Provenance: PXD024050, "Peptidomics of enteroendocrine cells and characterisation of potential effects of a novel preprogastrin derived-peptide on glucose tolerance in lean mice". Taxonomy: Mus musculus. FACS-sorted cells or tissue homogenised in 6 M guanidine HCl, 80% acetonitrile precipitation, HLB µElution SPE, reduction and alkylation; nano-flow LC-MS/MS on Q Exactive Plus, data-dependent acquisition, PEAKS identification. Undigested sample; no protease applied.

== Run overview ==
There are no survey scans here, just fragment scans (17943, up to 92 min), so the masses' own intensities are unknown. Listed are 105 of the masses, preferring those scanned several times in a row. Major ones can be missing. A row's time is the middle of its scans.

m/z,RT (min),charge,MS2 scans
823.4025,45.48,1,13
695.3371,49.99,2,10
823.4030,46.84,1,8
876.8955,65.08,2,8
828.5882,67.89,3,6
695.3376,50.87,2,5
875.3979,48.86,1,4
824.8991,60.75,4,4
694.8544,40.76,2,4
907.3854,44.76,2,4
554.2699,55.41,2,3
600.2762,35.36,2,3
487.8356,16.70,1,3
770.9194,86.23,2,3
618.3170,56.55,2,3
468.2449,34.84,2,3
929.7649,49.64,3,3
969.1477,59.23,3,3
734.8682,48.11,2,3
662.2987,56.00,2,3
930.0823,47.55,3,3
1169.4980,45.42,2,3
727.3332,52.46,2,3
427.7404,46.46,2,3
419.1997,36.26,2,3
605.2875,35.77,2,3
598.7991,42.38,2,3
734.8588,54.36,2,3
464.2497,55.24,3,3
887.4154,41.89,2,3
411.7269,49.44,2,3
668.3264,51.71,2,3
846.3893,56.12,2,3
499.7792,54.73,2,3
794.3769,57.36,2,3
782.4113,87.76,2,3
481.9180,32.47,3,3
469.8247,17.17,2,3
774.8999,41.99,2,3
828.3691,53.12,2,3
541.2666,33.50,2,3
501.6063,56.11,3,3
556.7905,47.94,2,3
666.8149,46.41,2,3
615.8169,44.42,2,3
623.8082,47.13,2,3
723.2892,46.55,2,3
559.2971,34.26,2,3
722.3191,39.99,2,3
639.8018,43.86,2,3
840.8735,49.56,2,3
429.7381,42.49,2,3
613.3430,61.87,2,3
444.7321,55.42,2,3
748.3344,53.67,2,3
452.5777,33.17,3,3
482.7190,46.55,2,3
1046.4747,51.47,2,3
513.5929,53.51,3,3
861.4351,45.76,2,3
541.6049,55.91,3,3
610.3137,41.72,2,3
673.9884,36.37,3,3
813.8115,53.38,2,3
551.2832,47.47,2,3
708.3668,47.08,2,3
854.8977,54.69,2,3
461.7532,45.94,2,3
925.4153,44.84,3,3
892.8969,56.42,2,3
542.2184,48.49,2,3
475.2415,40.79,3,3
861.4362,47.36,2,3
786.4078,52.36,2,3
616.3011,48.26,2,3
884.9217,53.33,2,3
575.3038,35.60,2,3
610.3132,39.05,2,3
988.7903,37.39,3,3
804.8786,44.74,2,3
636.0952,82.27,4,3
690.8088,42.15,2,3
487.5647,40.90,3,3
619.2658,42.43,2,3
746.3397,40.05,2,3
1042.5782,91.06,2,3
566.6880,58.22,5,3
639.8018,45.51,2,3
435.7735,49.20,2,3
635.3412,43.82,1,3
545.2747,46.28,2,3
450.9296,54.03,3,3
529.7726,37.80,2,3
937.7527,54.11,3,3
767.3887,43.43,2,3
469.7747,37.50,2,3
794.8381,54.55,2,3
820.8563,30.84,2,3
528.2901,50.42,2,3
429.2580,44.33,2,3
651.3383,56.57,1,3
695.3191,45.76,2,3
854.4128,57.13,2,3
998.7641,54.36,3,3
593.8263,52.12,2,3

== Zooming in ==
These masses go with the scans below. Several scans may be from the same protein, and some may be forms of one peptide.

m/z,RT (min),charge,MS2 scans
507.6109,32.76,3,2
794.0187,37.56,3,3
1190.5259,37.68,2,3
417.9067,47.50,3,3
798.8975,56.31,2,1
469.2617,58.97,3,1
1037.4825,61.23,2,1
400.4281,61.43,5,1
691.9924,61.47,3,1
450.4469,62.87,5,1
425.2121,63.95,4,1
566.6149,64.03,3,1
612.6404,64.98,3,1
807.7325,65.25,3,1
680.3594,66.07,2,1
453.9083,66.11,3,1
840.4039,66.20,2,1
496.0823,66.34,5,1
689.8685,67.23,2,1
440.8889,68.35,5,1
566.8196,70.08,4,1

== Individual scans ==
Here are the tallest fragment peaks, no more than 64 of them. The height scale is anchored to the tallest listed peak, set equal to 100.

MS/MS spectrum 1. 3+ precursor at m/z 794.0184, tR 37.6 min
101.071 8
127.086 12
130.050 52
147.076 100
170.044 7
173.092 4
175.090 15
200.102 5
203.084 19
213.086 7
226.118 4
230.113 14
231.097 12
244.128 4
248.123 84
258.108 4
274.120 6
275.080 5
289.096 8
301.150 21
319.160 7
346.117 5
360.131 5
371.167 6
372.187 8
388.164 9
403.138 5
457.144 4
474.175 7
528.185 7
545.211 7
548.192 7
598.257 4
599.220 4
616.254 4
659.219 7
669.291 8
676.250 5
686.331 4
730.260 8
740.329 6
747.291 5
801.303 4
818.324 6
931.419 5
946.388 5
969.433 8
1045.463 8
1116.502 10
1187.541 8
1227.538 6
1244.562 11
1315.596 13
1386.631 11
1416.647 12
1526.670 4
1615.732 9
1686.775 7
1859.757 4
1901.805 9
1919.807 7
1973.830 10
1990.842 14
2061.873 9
Best match: AMANC[Carbamidomethyl]QAAQGQYVHTGSSGAAATQ [0.99]
Assignments: 101.071 [Q immonium] | 130.050 [y1-NH3] | 147.076 [y1] | 173.092 [int(AT)] | 175.090 [a2] | 200.102 [int(QA)] | 203.084 [b2] | 226.118 [int(AAT-H2O)] | 230.113 [y2-H2O] | 231.097 [y2-NH3] | 244.128 [int(AAT)] | 248.123 [y2] | 274.120 [b3] | 275.080 [int(NC[Carbamidomethyl])] | 289.096 [int(C[Carbamidomethyl]Q)] | 301.150 [y3-H2O] | 319.160 [y3] | 346.117 [int(ANC[Carbamidomethyl])] | 360.131 [int(C[Carbamidomethyl]QA)] | 372.187 [y4-H2O] | 388.164 [b4] | 403.138 [int(NC[Carbamidomethyl]Q)] | 474.175 [int(ANC[Carbamidomethyl]Q)] | 548.192 [b5] | 659.219 [b6-NH3] | 676.250 [b6] | 730.260 [b7-NH3] | 747.291 [b7] | 801.303 [b8-NH3] | 818.324 [b8] | 946.388 [b9] | 969.433 [y11-H2O] | 1416.647 [y15-H2O] | 1615.732 [y17-H2O] | 1686.775 [y18-H2O] | 1901.805 [b19-H2O] | 1919.807 [b19] | 1973.830 [b20-NH3] | 1990.842 [b20] | 2061.873 [b21]

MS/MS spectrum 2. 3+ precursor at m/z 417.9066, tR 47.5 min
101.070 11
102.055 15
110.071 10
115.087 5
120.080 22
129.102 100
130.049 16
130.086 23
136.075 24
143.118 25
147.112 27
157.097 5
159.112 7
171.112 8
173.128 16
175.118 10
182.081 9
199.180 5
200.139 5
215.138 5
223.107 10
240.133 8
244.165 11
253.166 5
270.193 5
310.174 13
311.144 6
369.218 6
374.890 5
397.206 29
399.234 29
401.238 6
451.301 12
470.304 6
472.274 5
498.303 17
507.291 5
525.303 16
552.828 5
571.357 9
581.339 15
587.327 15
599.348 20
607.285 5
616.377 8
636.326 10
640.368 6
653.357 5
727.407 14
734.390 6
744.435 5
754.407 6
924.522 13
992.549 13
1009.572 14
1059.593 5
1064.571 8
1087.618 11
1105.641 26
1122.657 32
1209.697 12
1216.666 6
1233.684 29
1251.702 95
Best match: EPKVAGAEVRPV [0.90]; EKKNNLKSYK [0.05]
More than one sequence is compatible with the scan.
Assignments (top candidate): 102.055 [a1] | 215.138 [y2] | 374.890 [y11+++] | 470.304 [y4] | 507.291 [b5-H2O] | 525.303 [b5] | 552.828 [y11-H2O++] | 581.339 [y5-H2O] | 599.348 [y5] | 636.326 [b7-NH3] | 653.357 [b7] | 727.407 [y7] | 1105.641 [y11-NH3] | 1122.657 [y11] | 1251.702 [p]

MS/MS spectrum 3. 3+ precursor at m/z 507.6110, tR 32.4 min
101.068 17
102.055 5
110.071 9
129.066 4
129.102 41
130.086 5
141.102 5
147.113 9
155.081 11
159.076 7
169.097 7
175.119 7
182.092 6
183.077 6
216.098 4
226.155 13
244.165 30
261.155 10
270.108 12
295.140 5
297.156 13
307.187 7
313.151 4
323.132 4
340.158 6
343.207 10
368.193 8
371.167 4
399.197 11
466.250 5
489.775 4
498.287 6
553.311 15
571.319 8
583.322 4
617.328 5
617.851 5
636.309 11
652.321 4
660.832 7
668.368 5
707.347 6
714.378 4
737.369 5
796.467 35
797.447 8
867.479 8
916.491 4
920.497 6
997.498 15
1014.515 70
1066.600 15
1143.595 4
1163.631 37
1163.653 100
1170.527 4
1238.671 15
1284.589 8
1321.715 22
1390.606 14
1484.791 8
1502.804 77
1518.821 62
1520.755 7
Best match: QASAPAQAPKGAQAPK [0.99]
Assignments: 129.102 [y1-H2O] | 130.086 [y1-NH3] | 147.113 [y1] | 182.092 [b2-H2O] | 183.077 [b2-NH3] | 226.155 [y2-H2O] | 244.165 [y2] | 270.108 [b3-NH3] | 297.156 [int(PAQ)] | 340.158 [b4-H2O] | 368.193 [int(APAQ)] | 489.775 [y10-NH3++] | 498.287 [y10++] | 553.311 [int(PKGAQA)] | 571.319 [y6] | 617.851 [y13++] | 636.309 [b7-H2O] | 707.347 [b8-H2O] | 796.467 [y8] | 1066.600 [y11] | 1163.653 [y12] | 1321.715 [y14]

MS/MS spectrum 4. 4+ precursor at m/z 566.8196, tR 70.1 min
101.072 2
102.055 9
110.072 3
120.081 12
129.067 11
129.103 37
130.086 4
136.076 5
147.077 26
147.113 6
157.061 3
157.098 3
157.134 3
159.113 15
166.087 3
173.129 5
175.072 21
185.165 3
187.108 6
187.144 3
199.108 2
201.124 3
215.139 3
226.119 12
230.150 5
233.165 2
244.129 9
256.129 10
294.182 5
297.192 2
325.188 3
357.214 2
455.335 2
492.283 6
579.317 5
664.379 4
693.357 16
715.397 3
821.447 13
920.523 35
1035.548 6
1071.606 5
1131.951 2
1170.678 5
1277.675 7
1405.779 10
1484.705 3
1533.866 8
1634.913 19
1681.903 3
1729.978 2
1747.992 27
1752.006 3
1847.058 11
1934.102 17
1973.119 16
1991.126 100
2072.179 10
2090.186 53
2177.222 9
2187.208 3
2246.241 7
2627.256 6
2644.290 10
Best match: SSVGSVITKKLEDVKNSPTFK [0.99]
Assignments: 102.055 [E immonium] | 120.081 [F immonium] | 129.103 [y1-H2O] | 130.086 [y1-NH3] | 147.077 [a2] | 147.113 [y1] | 157.061 [b2-H2O] | 157.098 [int(VG)] | 159.113 [int(SV-CO)] | 175.072 [b2] | 187.108 [int(SV)] | 187.144 [int(IT-CO)] | 199.108 [int(PT)] | 215.139 [int(IT)] | 226.119 [int(SVG-H2O)] | 230.150 [int(TK)] | 244.129 [int(SVG)] | 256.129 [b3-H2O] | 294.182 [y2] | 357.214 [int(GSVI)] | 492.283 [y4] | 579.317 [y5] | 664.379 [y18+++] | 693.357 [y6] | 821.447 [y7] | 920.523 [y8] | 1035.548 [y9] | 1277.675 [y11] | 1405.779 [y12] | 1533.866 [y13] | 1634.913 [y14] | 1729.978 [y15-H2O] | 1747.992 [y15] | 1847.058 [y16] | 1934.102 [y17] | 1973.119 [y18-H2O] | 1991.126 [y18] | 2072.179 [y19-H2O] | 2090.186 [y19] | 2177.222 [y20]

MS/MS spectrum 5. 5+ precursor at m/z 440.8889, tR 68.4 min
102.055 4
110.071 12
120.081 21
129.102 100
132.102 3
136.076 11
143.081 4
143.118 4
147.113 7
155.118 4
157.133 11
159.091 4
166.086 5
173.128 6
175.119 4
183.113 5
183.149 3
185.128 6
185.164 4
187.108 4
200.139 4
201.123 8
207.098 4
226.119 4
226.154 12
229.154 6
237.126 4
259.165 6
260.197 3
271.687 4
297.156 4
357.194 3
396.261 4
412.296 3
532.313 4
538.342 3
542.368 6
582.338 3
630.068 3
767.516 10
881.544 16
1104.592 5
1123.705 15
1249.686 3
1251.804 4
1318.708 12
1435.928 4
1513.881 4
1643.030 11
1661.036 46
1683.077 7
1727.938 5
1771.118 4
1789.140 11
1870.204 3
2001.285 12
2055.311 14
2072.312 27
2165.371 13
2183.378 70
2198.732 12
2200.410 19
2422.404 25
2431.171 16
Best match: KALVKPQAIKPKMPKGPKLK [0.99]
Assignments: 129.102 [y1-H2O] | 147.113 [y1] | 183.113 [b2-NH3] | 200.139 [b2] | 260.197 [y2] | 271.687 [y5++] | 297.156 [int(PQA)] | 357.194 [int(PKM)] | 396.261 [int(GPKL)] | 412.296 [b4] | 542.368 [y5] | 630.068 [y17+++] | 767.516 [y7] | 881.544 [y8-NH3] | 1123.705 [y10] | 1251.804 [y11] | 1435.928 [y13] | 1661.036 [y15] | 1789.140 [y16] | 2001.285 [y18] | 2055.311 [y19-NH3] | 2072.312 [y19] | 2200.410 [p]

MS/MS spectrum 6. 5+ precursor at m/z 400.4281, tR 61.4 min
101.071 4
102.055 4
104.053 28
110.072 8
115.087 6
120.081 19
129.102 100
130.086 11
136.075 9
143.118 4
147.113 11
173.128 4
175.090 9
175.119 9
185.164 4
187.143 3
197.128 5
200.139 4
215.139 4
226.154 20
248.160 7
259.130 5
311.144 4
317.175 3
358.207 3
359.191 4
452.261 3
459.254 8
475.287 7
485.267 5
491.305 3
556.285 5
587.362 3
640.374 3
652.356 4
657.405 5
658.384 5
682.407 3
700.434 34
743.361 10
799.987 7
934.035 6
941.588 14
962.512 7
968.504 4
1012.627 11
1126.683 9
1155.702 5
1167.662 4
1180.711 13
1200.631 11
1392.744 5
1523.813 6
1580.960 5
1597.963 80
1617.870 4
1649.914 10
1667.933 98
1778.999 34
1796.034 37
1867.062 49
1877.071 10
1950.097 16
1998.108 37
Best match: MAKGQRLC[Carbamidomethyl]QPKPKVQTK [0.90]
Assignments: 101.071 [Q immonium] | 104.053 [M immonium] | 129.102 [y1-H2O] | 130.086 [y1-NH3] | 147.113 [y1] | 175.090 [a2] | 200.139 [int(AK)] | 226.154 [int(PK)] | 248.160 [y2] | 358.207 [y3-H2O] | 359.191 [y3-NH3] | 475.287 [y4] | 700.434 [y6] | 934.035 [y16++] | 1523.813 [b13] | 1649.914 [y14-H2O] | 1667.933 [y14] | 1778.999 [y15-NH3] | 1796.034 [y15] | 1867.062 [y16] | 1998.108 [p]

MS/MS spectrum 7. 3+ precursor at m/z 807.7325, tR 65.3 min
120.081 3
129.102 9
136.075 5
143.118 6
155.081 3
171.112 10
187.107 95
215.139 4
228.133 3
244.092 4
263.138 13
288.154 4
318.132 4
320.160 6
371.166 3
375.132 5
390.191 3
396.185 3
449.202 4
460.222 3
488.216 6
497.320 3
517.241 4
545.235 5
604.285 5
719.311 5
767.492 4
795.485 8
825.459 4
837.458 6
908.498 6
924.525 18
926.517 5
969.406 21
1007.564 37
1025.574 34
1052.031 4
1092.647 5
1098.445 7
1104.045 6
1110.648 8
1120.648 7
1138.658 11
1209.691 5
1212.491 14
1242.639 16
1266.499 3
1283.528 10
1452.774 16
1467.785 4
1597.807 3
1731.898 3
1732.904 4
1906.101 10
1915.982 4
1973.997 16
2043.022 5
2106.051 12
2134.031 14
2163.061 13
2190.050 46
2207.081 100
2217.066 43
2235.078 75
Best match: VAVARAGGIETIANEYSDRC[Carbamidomethyl]TPA [0.99]
Assignments: 136.075 [Y immonium] | 143.118 [a2] | 171.112 [b2] | 187.107 [y2] | 215.139 [int(TI)] | 228.133 [int(GGI)] | 244.092 [int(NE)] | 288.154 [y3] | 497.320 [b5] | 604.285 [y5] | 719.311 [y6] | 767.492 [a9] | 795.485 [b9] | 924.525 [b10] | 969.406 [y8] | 1007.564 [b11-H2O] | 1025.574 [b11] | 1098.445 [y9] | 1120.648 [b12-H2O] | 1138.658 [b12] | 1209.691 [b13] | 1212.491 [y10] | 1266.499 [y11-NH3] | 1283.528 [y11] | 1452.774 [b15] | 1973.997 [b19] | 2134.031 [b20] | 2207.081 [a21] | 2217.066 [b21-H2O] | 2235.078 [b21]

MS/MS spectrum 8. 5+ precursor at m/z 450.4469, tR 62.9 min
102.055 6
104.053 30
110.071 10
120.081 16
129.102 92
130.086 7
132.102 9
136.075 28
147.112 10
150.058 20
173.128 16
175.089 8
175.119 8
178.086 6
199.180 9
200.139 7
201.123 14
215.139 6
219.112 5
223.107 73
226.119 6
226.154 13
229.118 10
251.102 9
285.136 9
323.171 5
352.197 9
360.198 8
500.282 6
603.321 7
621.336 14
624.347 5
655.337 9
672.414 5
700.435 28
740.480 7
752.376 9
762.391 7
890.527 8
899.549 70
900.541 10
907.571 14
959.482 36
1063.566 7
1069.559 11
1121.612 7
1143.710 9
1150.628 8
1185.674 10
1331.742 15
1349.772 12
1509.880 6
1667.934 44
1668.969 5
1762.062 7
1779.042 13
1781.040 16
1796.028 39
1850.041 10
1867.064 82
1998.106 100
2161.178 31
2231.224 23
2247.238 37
Compared with scan 6, the neutral mass is about 250.09 Da heavier. The peaks in common include scan 6's y1, y6, y14, y15 and y16.
Best match: SYMAKGQRLC[Carbamidomethyl]QPKPKVQTK [0.90]
Assignments: 104.053 [M immonium] | 129.102 [y1-H2O] | 130.086 [y1-NH3] | 136.075 [Y immonium] | 147.112 [y1] | 200.139 [int(AK)] | 223.107 [a2] | 226.119 [int(QP)] | 226.154 [int(PK)] | 251.102 [b2] | 700.435 [y6] | 907.571 [y8-H2O] | 1667.934 [y14] | 1796.028 [y15] | 1850.041 [y16-NH3] | 1867.064 [y16] | 1998.106 [y17] | 2161.178 [y18]

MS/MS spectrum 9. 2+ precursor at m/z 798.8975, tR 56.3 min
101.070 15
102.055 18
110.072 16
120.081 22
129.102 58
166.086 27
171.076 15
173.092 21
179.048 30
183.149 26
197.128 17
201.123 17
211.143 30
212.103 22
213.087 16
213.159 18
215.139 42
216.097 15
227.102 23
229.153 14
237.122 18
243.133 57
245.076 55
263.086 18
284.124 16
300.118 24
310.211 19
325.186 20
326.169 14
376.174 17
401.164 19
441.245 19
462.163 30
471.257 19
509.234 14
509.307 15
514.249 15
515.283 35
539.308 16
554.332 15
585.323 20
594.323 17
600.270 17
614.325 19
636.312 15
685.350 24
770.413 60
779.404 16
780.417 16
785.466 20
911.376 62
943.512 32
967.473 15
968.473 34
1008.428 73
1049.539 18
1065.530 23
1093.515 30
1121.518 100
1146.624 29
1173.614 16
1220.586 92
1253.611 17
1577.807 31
Best match: TSETLSQAGQKASAAF [0.90]
Assignments: 101.070 [Q immonium] | 102.055 [E immonium] | 120.081 [F immonium] | 166.086 [y1] | 171.076 [b2-H2O] | 237.122 [y2] | 300.118 [b3-H2O] | 401.164 [b4-H2O] | 514.249 [b5-H2O] | 594.323 [y6] | 636.312 [b13-H2O++] | 779.404 [y8] | 1065.530 [y11]

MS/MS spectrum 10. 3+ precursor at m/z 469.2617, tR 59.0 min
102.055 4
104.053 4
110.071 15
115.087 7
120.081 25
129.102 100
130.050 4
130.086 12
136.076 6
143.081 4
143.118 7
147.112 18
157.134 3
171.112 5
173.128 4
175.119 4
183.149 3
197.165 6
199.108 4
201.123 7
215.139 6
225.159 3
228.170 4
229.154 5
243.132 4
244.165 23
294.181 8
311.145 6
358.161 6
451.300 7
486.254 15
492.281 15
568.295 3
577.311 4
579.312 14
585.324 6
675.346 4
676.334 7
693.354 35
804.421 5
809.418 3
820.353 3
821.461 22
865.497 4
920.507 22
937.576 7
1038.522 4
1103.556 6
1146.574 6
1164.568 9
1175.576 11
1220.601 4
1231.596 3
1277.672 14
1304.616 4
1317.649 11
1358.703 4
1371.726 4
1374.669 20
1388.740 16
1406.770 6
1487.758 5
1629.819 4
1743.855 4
Against scan 4, the neutral mass is about 858.49 Da lighter. The peaks in common include that scan's y1, y2, y4, y5, y6 and y11.
Best match: KLEDVKNSPTFK [0.99]
Assignments: 102.055 [E immonium] | 120.081 [F immonium] | 129.102 [y1-H2O] | 130.086 [y1-NH3] | 147.112 [y1] | 225.159 [b2-NH3] | 294.181 [y2] | 358.161 [int(LED)] | 486.254 [b4] | 492.281 [y4] | 568.295 [b5-NH3] | 579.312 [y5] | 585.324 [b5] | 675.346 [y6-H2O] | 676.334 [y6-NH3] | 693.354 [y6] | 804.421 [y7-NH3] | 1146.574 [y10-H2O] | 1277.672 [y11]

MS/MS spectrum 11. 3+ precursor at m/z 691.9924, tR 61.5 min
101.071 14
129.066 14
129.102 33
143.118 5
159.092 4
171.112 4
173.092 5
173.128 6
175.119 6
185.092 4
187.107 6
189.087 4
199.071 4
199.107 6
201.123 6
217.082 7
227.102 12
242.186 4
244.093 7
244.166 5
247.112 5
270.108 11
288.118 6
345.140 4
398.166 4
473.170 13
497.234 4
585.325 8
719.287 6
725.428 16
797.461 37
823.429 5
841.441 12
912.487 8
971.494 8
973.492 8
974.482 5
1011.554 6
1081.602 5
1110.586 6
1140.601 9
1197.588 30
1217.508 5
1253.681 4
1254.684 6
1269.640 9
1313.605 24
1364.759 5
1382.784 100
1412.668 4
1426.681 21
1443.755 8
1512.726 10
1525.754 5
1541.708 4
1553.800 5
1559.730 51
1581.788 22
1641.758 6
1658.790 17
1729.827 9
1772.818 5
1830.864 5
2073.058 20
Best match: GADTAVPSDGDKKLPEMDID [0.90]
Assignments: 101.071 [a2] | 129.066 [b2] | 244.093 [b3] | 270.108 [int(ADT-H2O)] | 288.118 [int(ADT)] | 345.140 [b4] | 398.166 [b5-H2O] | 473.170 [int(PEMD)] | 497.234 [b6-H2O] | 719.287 [y6] | 1541.708 [y14-H2O] | 1559.730 [y14] | 1581.788 [b16] | 1641.758 [y15-NH3] | 1658.790 [y15] | 1729.827 [y16] | 1830.864 [y17]
Further peaks fit a co-eluting peptide: KLEVDPNIQAVR (2+, m/z 691.39): 175.119 [y1] | 242.186 [b2] | 585.325 [b5] | 797.461 [y7] | 912.487 [y8] | 1011.554 [y9] | 1140.601 [y10] | 1253.681 [y11]

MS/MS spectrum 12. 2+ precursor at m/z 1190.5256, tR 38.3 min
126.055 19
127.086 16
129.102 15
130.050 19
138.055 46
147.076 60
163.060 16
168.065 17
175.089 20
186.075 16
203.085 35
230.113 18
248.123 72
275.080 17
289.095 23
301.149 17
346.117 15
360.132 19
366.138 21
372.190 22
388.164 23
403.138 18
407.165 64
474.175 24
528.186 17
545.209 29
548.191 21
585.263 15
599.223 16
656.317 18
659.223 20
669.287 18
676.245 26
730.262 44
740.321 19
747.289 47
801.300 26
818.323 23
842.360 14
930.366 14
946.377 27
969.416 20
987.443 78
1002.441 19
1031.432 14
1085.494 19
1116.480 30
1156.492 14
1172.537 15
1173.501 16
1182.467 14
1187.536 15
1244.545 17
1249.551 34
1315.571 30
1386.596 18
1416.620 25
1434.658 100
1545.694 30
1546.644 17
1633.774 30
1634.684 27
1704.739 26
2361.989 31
The same neutral mass as scan 1, in a different charge state. Recurring here: that scan's b4, b5, b6, b7, b8, b9, y1 and y2.
Best match: AMANC[Carbamidomethyl]QAAQGQYVHTGSSGAAATQ [0.90]
Assignments: 130.050 [y1-NH3] | 147.076 [y1] | 175.089 [a2] | 203.085 [b2] | 230.113 [y2-H2O] | 248.123 [y2] | 275.080 [int(NC[Carbamidomethyl])] | 289.095 [int(C[Carbamidomethyl]Q)] | 301.149 [y3-H2O] | 346.117 [int(ANC[Carbamidomethyl])] | 360.132 [int(C[Carbamidomethyl]QA)] | 372.190 [y4-H2O] | 388.164 [b4] | 403.138 [int(NC[Carbamidomethyl]Q)] | 474.175 [int(ANC[Carbamidomethyl]Q)] | 548.191 [b5] | 659.223 [b6-NH3] | 676.245 [b6] | 730.262 [b7-NH3] | 747.289 [b7] | 801.300 [b8-NH3] | 818.323 [b8] | 946.377 [b9] | 987.443 [y11] | 1031.432 [b21++] | 1434.658 [y15] | 1545.694 [y16-NH3] | 1633.774 [y17]

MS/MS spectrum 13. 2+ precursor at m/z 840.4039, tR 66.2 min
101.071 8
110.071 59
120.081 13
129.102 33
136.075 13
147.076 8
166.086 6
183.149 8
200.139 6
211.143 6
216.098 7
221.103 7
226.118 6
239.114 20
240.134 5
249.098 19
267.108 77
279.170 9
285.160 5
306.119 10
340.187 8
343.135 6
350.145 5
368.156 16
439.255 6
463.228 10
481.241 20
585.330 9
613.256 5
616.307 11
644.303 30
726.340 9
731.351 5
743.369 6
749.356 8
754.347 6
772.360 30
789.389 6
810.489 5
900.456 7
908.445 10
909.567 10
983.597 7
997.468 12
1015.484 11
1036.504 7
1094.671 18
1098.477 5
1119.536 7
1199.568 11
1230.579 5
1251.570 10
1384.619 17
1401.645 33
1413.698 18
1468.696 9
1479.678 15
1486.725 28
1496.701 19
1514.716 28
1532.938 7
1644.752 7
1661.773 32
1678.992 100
Best match: HETLYQKDSQGNLF [0.99]
Assignments: 101.071 [Q immonium] | 110.071 [H immonium] | 120.081 [F immonium] | 136.075 [Y immonium] | 166.086 [y1] | 216.098 [int(SQ)] | 239.114 [a2] | 249.098 [b2-H2O] | 267.108 [b2] | 279.170 [y2] | 350.145 [b3-H2O] | 368.156 [b3] | 463.228 [b4-H2O] | 481.241 [b4] | 616.307 [a5] | 644.303 [b5] | 749.356 [b13-NH3++] | 754.347 [b6-H2O] | 772.360 [b6] | 900.456 [b7] | 908.445 [y8] | 997.468 [b8-H2O] | 1015.484 [b8] | 1036.504 [y9] | 1199.568 [y10] | 1230.579 [b10] | 1384.619 [b12-NH3] | 1401.645 [b12] | 1413.698 [y12] | 1486.725 [a13] | 1496.701 [b13-H2O] | 1514.716 [b13]

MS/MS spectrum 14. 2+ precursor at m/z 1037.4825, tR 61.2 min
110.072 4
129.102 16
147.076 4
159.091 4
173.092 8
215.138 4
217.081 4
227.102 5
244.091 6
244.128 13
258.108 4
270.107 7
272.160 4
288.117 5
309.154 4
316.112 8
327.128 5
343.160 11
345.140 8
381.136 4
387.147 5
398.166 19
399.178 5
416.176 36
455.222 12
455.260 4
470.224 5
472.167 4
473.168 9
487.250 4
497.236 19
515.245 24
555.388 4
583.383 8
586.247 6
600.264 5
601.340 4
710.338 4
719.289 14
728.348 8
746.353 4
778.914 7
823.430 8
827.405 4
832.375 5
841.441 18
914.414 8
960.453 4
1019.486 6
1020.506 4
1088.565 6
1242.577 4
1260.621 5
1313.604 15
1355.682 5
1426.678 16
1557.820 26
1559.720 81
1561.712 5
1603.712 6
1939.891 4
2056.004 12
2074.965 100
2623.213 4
Same neutral mass as scan 11, in a different charge state and at about the same time. Recurring here: scan 11's b3, b4, y6 and y14.
Best match: GADTAVPSDGDKKLPEMDID [0.99]
Assignments: 244.091 [b3] | 270.107 [int(ADT-H2O)] | 272.160 [int(TAV)] | 288.117 [int(ADT)] | 327.128 [b4-H2O] | 345.140 [b4] | 398.166 [b5-H2O] | 416.176 [b5] | 472.167 [int(PSDGD)] | 473.168 [int(PEMD)] | 487.250 [a6] | 497.236 [b6-H2O] | 515.245 [b6] | 600.264 [int(PSDGDK)] | 719.289 [y6] | 832.375 [y7] | 914.414 [b18++] | 1088.565 [y9] | 1242.577 [b13] | 1260.621 [y11] | 1355.682 [b14] | 1559.720 [y14]

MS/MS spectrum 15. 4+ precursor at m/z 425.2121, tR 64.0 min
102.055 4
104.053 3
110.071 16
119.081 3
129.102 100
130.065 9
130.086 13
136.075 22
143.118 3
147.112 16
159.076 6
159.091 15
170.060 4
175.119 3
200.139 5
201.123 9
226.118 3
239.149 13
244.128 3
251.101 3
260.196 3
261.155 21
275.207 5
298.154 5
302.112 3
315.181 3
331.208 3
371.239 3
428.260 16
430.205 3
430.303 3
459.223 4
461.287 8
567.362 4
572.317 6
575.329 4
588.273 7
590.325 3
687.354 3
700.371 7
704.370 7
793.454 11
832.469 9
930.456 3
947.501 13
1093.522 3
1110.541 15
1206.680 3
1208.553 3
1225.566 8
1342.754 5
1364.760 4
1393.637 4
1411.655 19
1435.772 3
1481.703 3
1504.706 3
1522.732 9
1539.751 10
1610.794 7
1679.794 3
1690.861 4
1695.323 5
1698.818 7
Best match: SAKWDYDKNEWKK [0.99]
Assignments: 102.055 [E immonium] | 129.102 [y1-H2O] | 130.086 [y1-NH3] | 136.075 [Y immonium] | 147.112 [y1] | 159.076 [b2] | 159.091 [W immonium] | 200.139 [int(AK)] | 244.128 [int(DK)] | 275.207 [y2] | 302.112 [int(WD)] | 315.181 [int(KW)] | 430.205 [int(KWD)] | 461.287 [y3] | 572.317 [y4-H2O] | 588.273 [b5] | 590.325 [y4] | 687.354 [y5-NH3] | 704.370 [y5] | 832.469 [y6] | 930.456 [y7-NH3] | 947.501 [y7] | 1093.522 [y8-NH3] | 1110.541 [y8] | 1208.553 [y9-NH3] | 1225.566 [y9] | 1393.637 [y10-H2O] | 1411.655 [y10] | 1522.732 [y11-NH3] | 1539.751 [y11] | 1610.794 [y12]
Further peaks fit a co-eluting peptide: TQKKAEVEGKDLPEHAVLK (5+, m/z 424.84): 260.196 [y2] | 430.303 [y4] | 567.362 [y5] | 793.454 [y7] | 1206.680 [y11] | 1690.861 [b15]

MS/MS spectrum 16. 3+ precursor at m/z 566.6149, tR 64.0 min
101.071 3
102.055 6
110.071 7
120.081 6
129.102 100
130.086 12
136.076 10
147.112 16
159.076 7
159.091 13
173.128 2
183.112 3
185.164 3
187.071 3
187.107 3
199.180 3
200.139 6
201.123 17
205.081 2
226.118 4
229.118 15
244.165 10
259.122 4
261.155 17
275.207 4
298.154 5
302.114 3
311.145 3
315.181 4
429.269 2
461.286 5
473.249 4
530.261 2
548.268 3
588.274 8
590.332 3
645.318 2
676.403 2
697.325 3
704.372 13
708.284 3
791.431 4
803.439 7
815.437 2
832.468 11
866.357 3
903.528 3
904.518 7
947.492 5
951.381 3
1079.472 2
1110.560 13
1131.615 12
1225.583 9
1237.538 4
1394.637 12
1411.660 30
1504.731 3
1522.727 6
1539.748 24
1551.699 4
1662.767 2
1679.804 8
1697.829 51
Same neutral mass as scan 15, at another charge and at about the same time. Recurring here: that scan's y4, y5, y6, y7, y8, y9, y10 and y11.
Best match: SAKWDYDKNEWKK [0.99]
Assignments: 102.055 [E immonium] | 129.102 [y1-H2O] | 130.086 [y1-NH3] | 136.076 [Y immonium] | 147.112 [y1] | 159.076 [b2] | 159.091 [W immonium] | 275.207 [y2] | 461.286 [y3] | 473.249 [b4] | 588.274 [b5] | 590.332 [y4] | 697.325 [y10-H2O++] | 704.372 [y5] | 815.437 [y6-NH3] | 832.468 [y6] | 866.357 [b7] | 947.492 [y7] | 1110.560 [y8] | 1225.583 [y9] | 1237.538 [b10] | 1394.637 [y10-NH3] | 1411.660 [y10] | 1522.727 [y11-NH3] | 1539.748 [y11] | 1551.699 [b12] | 1697.829 [p]

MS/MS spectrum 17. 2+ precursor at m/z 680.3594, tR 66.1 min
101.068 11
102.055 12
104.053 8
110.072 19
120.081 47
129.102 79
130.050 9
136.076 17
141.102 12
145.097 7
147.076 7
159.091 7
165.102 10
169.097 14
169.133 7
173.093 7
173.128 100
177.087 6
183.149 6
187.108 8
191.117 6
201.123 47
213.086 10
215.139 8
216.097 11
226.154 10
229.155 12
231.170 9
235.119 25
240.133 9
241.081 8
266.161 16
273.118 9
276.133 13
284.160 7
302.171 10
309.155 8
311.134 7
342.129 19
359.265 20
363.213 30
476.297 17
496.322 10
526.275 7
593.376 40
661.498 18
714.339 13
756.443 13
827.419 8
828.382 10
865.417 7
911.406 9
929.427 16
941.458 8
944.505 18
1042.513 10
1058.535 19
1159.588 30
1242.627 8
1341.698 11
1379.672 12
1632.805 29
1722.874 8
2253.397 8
Best match: SLTNGMYPHKLV [0.99]
Assignments: 104.053 [M immonium] | 110.072 [H immonium] | 136.076 [Y immonium] | 173.128 [a2] | 201.123 [b2] | 231.170 [y2] | 273.118 [int(TNG)] | 284.160 [b3-H2O] | 302.171 [b3] | 359.265 [y3] | 363.213 [int(PHK)] | 476.297 [int(PHKL)] | 496.322 [y4] | 526.275 [int(YPHK)] | 593.376 [y5] | 756.443 [y6] | 944.505 [y8] | 1058.535 [y9] | 1159.588 [y10] | 1242.627 [b11]

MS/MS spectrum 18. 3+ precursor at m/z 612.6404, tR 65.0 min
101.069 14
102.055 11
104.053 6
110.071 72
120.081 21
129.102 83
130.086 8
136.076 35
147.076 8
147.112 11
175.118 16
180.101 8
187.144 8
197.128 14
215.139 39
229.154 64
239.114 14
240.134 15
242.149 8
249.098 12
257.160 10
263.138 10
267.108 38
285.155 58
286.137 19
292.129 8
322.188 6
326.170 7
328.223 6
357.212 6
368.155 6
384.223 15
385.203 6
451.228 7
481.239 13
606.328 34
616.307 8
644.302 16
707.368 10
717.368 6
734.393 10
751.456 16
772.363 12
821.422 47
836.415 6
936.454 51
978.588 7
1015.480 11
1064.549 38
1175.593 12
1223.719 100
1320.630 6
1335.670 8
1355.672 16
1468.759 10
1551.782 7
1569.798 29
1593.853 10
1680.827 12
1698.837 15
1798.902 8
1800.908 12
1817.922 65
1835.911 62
Compared with scan 13, the neutral mass is about 156.11 Da heavier. Recurring here: that scan's b2, b3, b4, b5, b6 and b8. Shifted by that mass: scan 13's y1 to 322.188 (y2 here), y8 to 1064.549 (y9 here), y10 to 1355.672 (y11 here), y12 to 1569.798 (y13 here).
Best match: HETLYQKDSQGNLFR [0.99]
Assignments: 102.055 [E immonium] | 110.071 [H immonium] | 120.081 [F immonium] | 136.076 [Y immonium] | 175.118 [y1] | 187.144 [int(TL-CO)] | 197.128 [int(TL-H2O)] | 215.139 [int(TL)] | 239.114 [a2] | 249.098 [b2-H2O] | 257.160 [int(QK)] | 267.108 [b2] | 285.155 [int(GNL)] | 292.129 [int(YQ)] | 322.188 [y2] | 368.155 [b3] | 481.239 [b4] | 606.328 [y5] | 616.307 [a5] | 644.302 [b5] | 717.368 [y6-NH3] | 734.393 [y6] | 772.363 [b6] | 821.422 [y7] | 936.454 [y8] | 1015.480 [b8] | 1064.549 [y9] | 1355.672 [y11] | 1468.759 [y12] | 1551.782 [y13-H2O] | 1569.798 [y13] | 1680.827 [y14-H2O] | 1698.837 [y14]

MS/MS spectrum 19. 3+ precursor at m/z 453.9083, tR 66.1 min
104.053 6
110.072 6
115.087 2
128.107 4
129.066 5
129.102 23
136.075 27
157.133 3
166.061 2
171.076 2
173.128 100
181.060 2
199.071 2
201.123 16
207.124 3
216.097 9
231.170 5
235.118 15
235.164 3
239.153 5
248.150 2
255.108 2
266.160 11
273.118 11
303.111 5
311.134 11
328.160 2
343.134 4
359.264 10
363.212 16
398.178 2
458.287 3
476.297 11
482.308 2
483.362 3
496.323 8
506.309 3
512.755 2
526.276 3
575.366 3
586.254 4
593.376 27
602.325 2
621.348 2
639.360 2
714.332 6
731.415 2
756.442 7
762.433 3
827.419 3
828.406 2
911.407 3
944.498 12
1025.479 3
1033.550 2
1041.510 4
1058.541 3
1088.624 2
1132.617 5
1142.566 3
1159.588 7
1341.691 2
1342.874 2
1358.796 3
Same neutral mass as scan 17, at another charge and at about the same time. Recurring here: scan 17's y2, y3, y4, y5, y6, y8, y9 and y10.
Best match: SLTNGMYPHKLV [0.99]
Assignments: 104.053 [M immonium] | 110.072 [H immonium] | 136.075 [Y immonium] | 173.128 [a2] | 201.123 [b2] | 207.124 [int(PH-CO)] | 216.097 [int(TN)] | 231.170 [y2] | 235.118 [int(PH)] | 255.108 [int(TNG-H2O)] | 266.160 [int(HK)] | 273.118 [int(TNG)] | 303.111 [int(NGM)] | 359.264 [y3] | 363.212 [int(PHK)] | 398.178 [int(YPH)] | 476.297 [int(PHKL)] | 496.323 [y4] | 526.276 [int(YPHK)] | 593.376 [y5] | 756.442 [y6] | 944.498 [y8] | 1041.510 [y9-NH3] | 1058.541 [y9] | 1142.566 [y10-NH3] | 1159.588 [y10]

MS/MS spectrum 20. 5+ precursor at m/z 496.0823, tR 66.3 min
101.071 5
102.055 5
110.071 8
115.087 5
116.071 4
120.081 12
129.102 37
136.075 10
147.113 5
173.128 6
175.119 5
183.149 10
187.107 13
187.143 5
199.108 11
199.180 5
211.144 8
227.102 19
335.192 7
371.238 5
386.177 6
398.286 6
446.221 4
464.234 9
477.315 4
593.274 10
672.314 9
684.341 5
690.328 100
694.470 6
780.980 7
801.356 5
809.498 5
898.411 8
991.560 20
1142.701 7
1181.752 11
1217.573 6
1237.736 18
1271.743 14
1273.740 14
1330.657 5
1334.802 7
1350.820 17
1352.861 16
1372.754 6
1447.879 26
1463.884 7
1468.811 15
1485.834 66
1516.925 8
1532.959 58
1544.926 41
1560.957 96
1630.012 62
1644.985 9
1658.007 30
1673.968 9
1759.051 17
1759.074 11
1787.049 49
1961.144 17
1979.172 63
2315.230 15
Best match: RLKPAKDKDGKPLLPEPEETSK [0.99]
Assignments: 102.055 [E immonium] | 129.102 [y1-H2O] | 147.113 [y1] | 335.192 [y3] | 398.286 [b3] | 446.221 [y4-H2O] | 464.234 [y4] | 593.274 [y5] | 672.314 [y6-H2O] | 690.328 [y6] | 694.470 [b6] | 780.980 [b14++] | 801.356 [y7-H2O] | 809.498 [b7] | 898.411 [y8-H2O] | 1237.736 [b11] | 1447.879 [b13] | 1532.959 [a14] | 1560.957 [b14] | 1630.012 [a15] | 1658.007 [b15] | 1759.051 [a16] | 1787.049 [b16]

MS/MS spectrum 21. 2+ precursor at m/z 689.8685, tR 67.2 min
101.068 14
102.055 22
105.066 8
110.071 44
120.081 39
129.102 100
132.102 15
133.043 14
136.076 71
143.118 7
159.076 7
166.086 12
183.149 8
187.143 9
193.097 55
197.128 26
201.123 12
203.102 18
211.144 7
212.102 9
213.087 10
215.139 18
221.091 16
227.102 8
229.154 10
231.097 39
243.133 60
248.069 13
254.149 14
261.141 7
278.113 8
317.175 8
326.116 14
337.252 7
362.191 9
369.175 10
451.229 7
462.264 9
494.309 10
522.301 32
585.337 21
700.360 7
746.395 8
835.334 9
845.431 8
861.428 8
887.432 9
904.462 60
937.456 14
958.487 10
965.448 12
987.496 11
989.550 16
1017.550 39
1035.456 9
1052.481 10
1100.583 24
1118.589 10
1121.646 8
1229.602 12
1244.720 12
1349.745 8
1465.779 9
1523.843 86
Best match: GTILHPNGNITEL [0.99]
Assignments: 102.055 [E immonium] | 110.071 [H immonium] | 132.102 [y1] | 159.076 [b2] | 243.133 [y2-H2O] | 254.149 [b3-H2O] | 261.141 [y2] | 362.191 [y3] | 494.309 [a5] | 522.301 [b5] | 887.432 [b9-NH3] | 904.462 [b9] | 989.550 [a10] | 1017.550 [b10] | 1100.583 [b11-H2O] | 1118.589 [b11]

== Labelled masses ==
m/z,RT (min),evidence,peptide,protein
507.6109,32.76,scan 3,QASAPAQAPKGAQAPK,Rpl29
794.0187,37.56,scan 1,AMANC[Carbamidomethyl]QAAQGQYVHTGSSGAAATQ,Aldob
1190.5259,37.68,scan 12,AMANC[Carbamidomethyl]QAAQGQYVHTGSSGAAATQ,Aldob
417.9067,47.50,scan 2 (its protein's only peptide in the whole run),EPKVAGAEVRPV,Myo18b (rests on one peptide)
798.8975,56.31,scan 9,TSETLSQAGQKASAAF,Tpd52
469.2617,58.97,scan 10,KLEDVKNSPTFK,Tpd52
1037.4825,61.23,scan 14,GADTAVPSDGDKKLPEMDID,Hspa4
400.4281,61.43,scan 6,MAKGQRLC[Carbamidomethyl]QPKPKVQTK,Rpl29
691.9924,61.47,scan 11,GADTAVPSDGDKKLPEMDID,Hspa4
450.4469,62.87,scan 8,SYMAKGQRLC[Carbamidomethyl]QPKPKVQTK,Rpl29
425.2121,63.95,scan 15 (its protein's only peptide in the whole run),SAKWDYDKNEWKK,Cox4i1 (rests on one peptide)
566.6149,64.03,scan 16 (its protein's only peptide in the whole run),SAKWDYDKNEWKK,Cox4i1 (rests on one peptide)
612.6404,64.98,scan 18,HETLYQKDSQGNLFR,Aldob
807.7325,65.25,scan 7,VAVARAGGIETIANEYSDRC[Carbamidomethyl]TPA,Hspa4
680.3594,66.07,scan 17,SLTNGMYPHKLV,Rpl6
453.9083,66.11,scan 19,SLTNGMYPHKLV,Rpl6
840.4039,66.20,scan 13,HETLYQKDSQGNLF,Aldob
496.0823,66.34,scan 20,RLKPAKDKDGKPLLPEPEETSK,Cast
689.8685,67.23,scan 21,GTILHPNGNITEL,Snd1
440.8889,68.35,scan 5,KALVKPQAIKPKMPKGPKLK,Rpl29
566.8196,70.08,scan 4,SSVGSVITKKLEDVKNSPTFK,Tpd52

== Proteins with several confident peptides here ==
- Scans 1, 12, 13 and 18: 3 peptides of Fructose-bisphosphate aldolase B (Aldob, Q91Y97). These scans cover residues 81-95 and 332-355 of its 364 residues.
- Scans 3, 5, 6 and 8: 4 peptides of Large ribosomal subunit protein eL29 (Rpl29, P47915). These scans cover residues 73-92, 108-126 and 136-151 of its 160 residues.
- Scans 4, 9 and 10: 3 peptides of Tumor protein D52 (Tpd52, Q62393). These scans cover residues 138-174 of its 224 residues.
- Scans 7, 11 and 14: 2 peptides of Heat shock 70 kDa protein 4 (Hspa4, Q61316). These scans cover residues 15-37 and 822-841 of its 841 residues.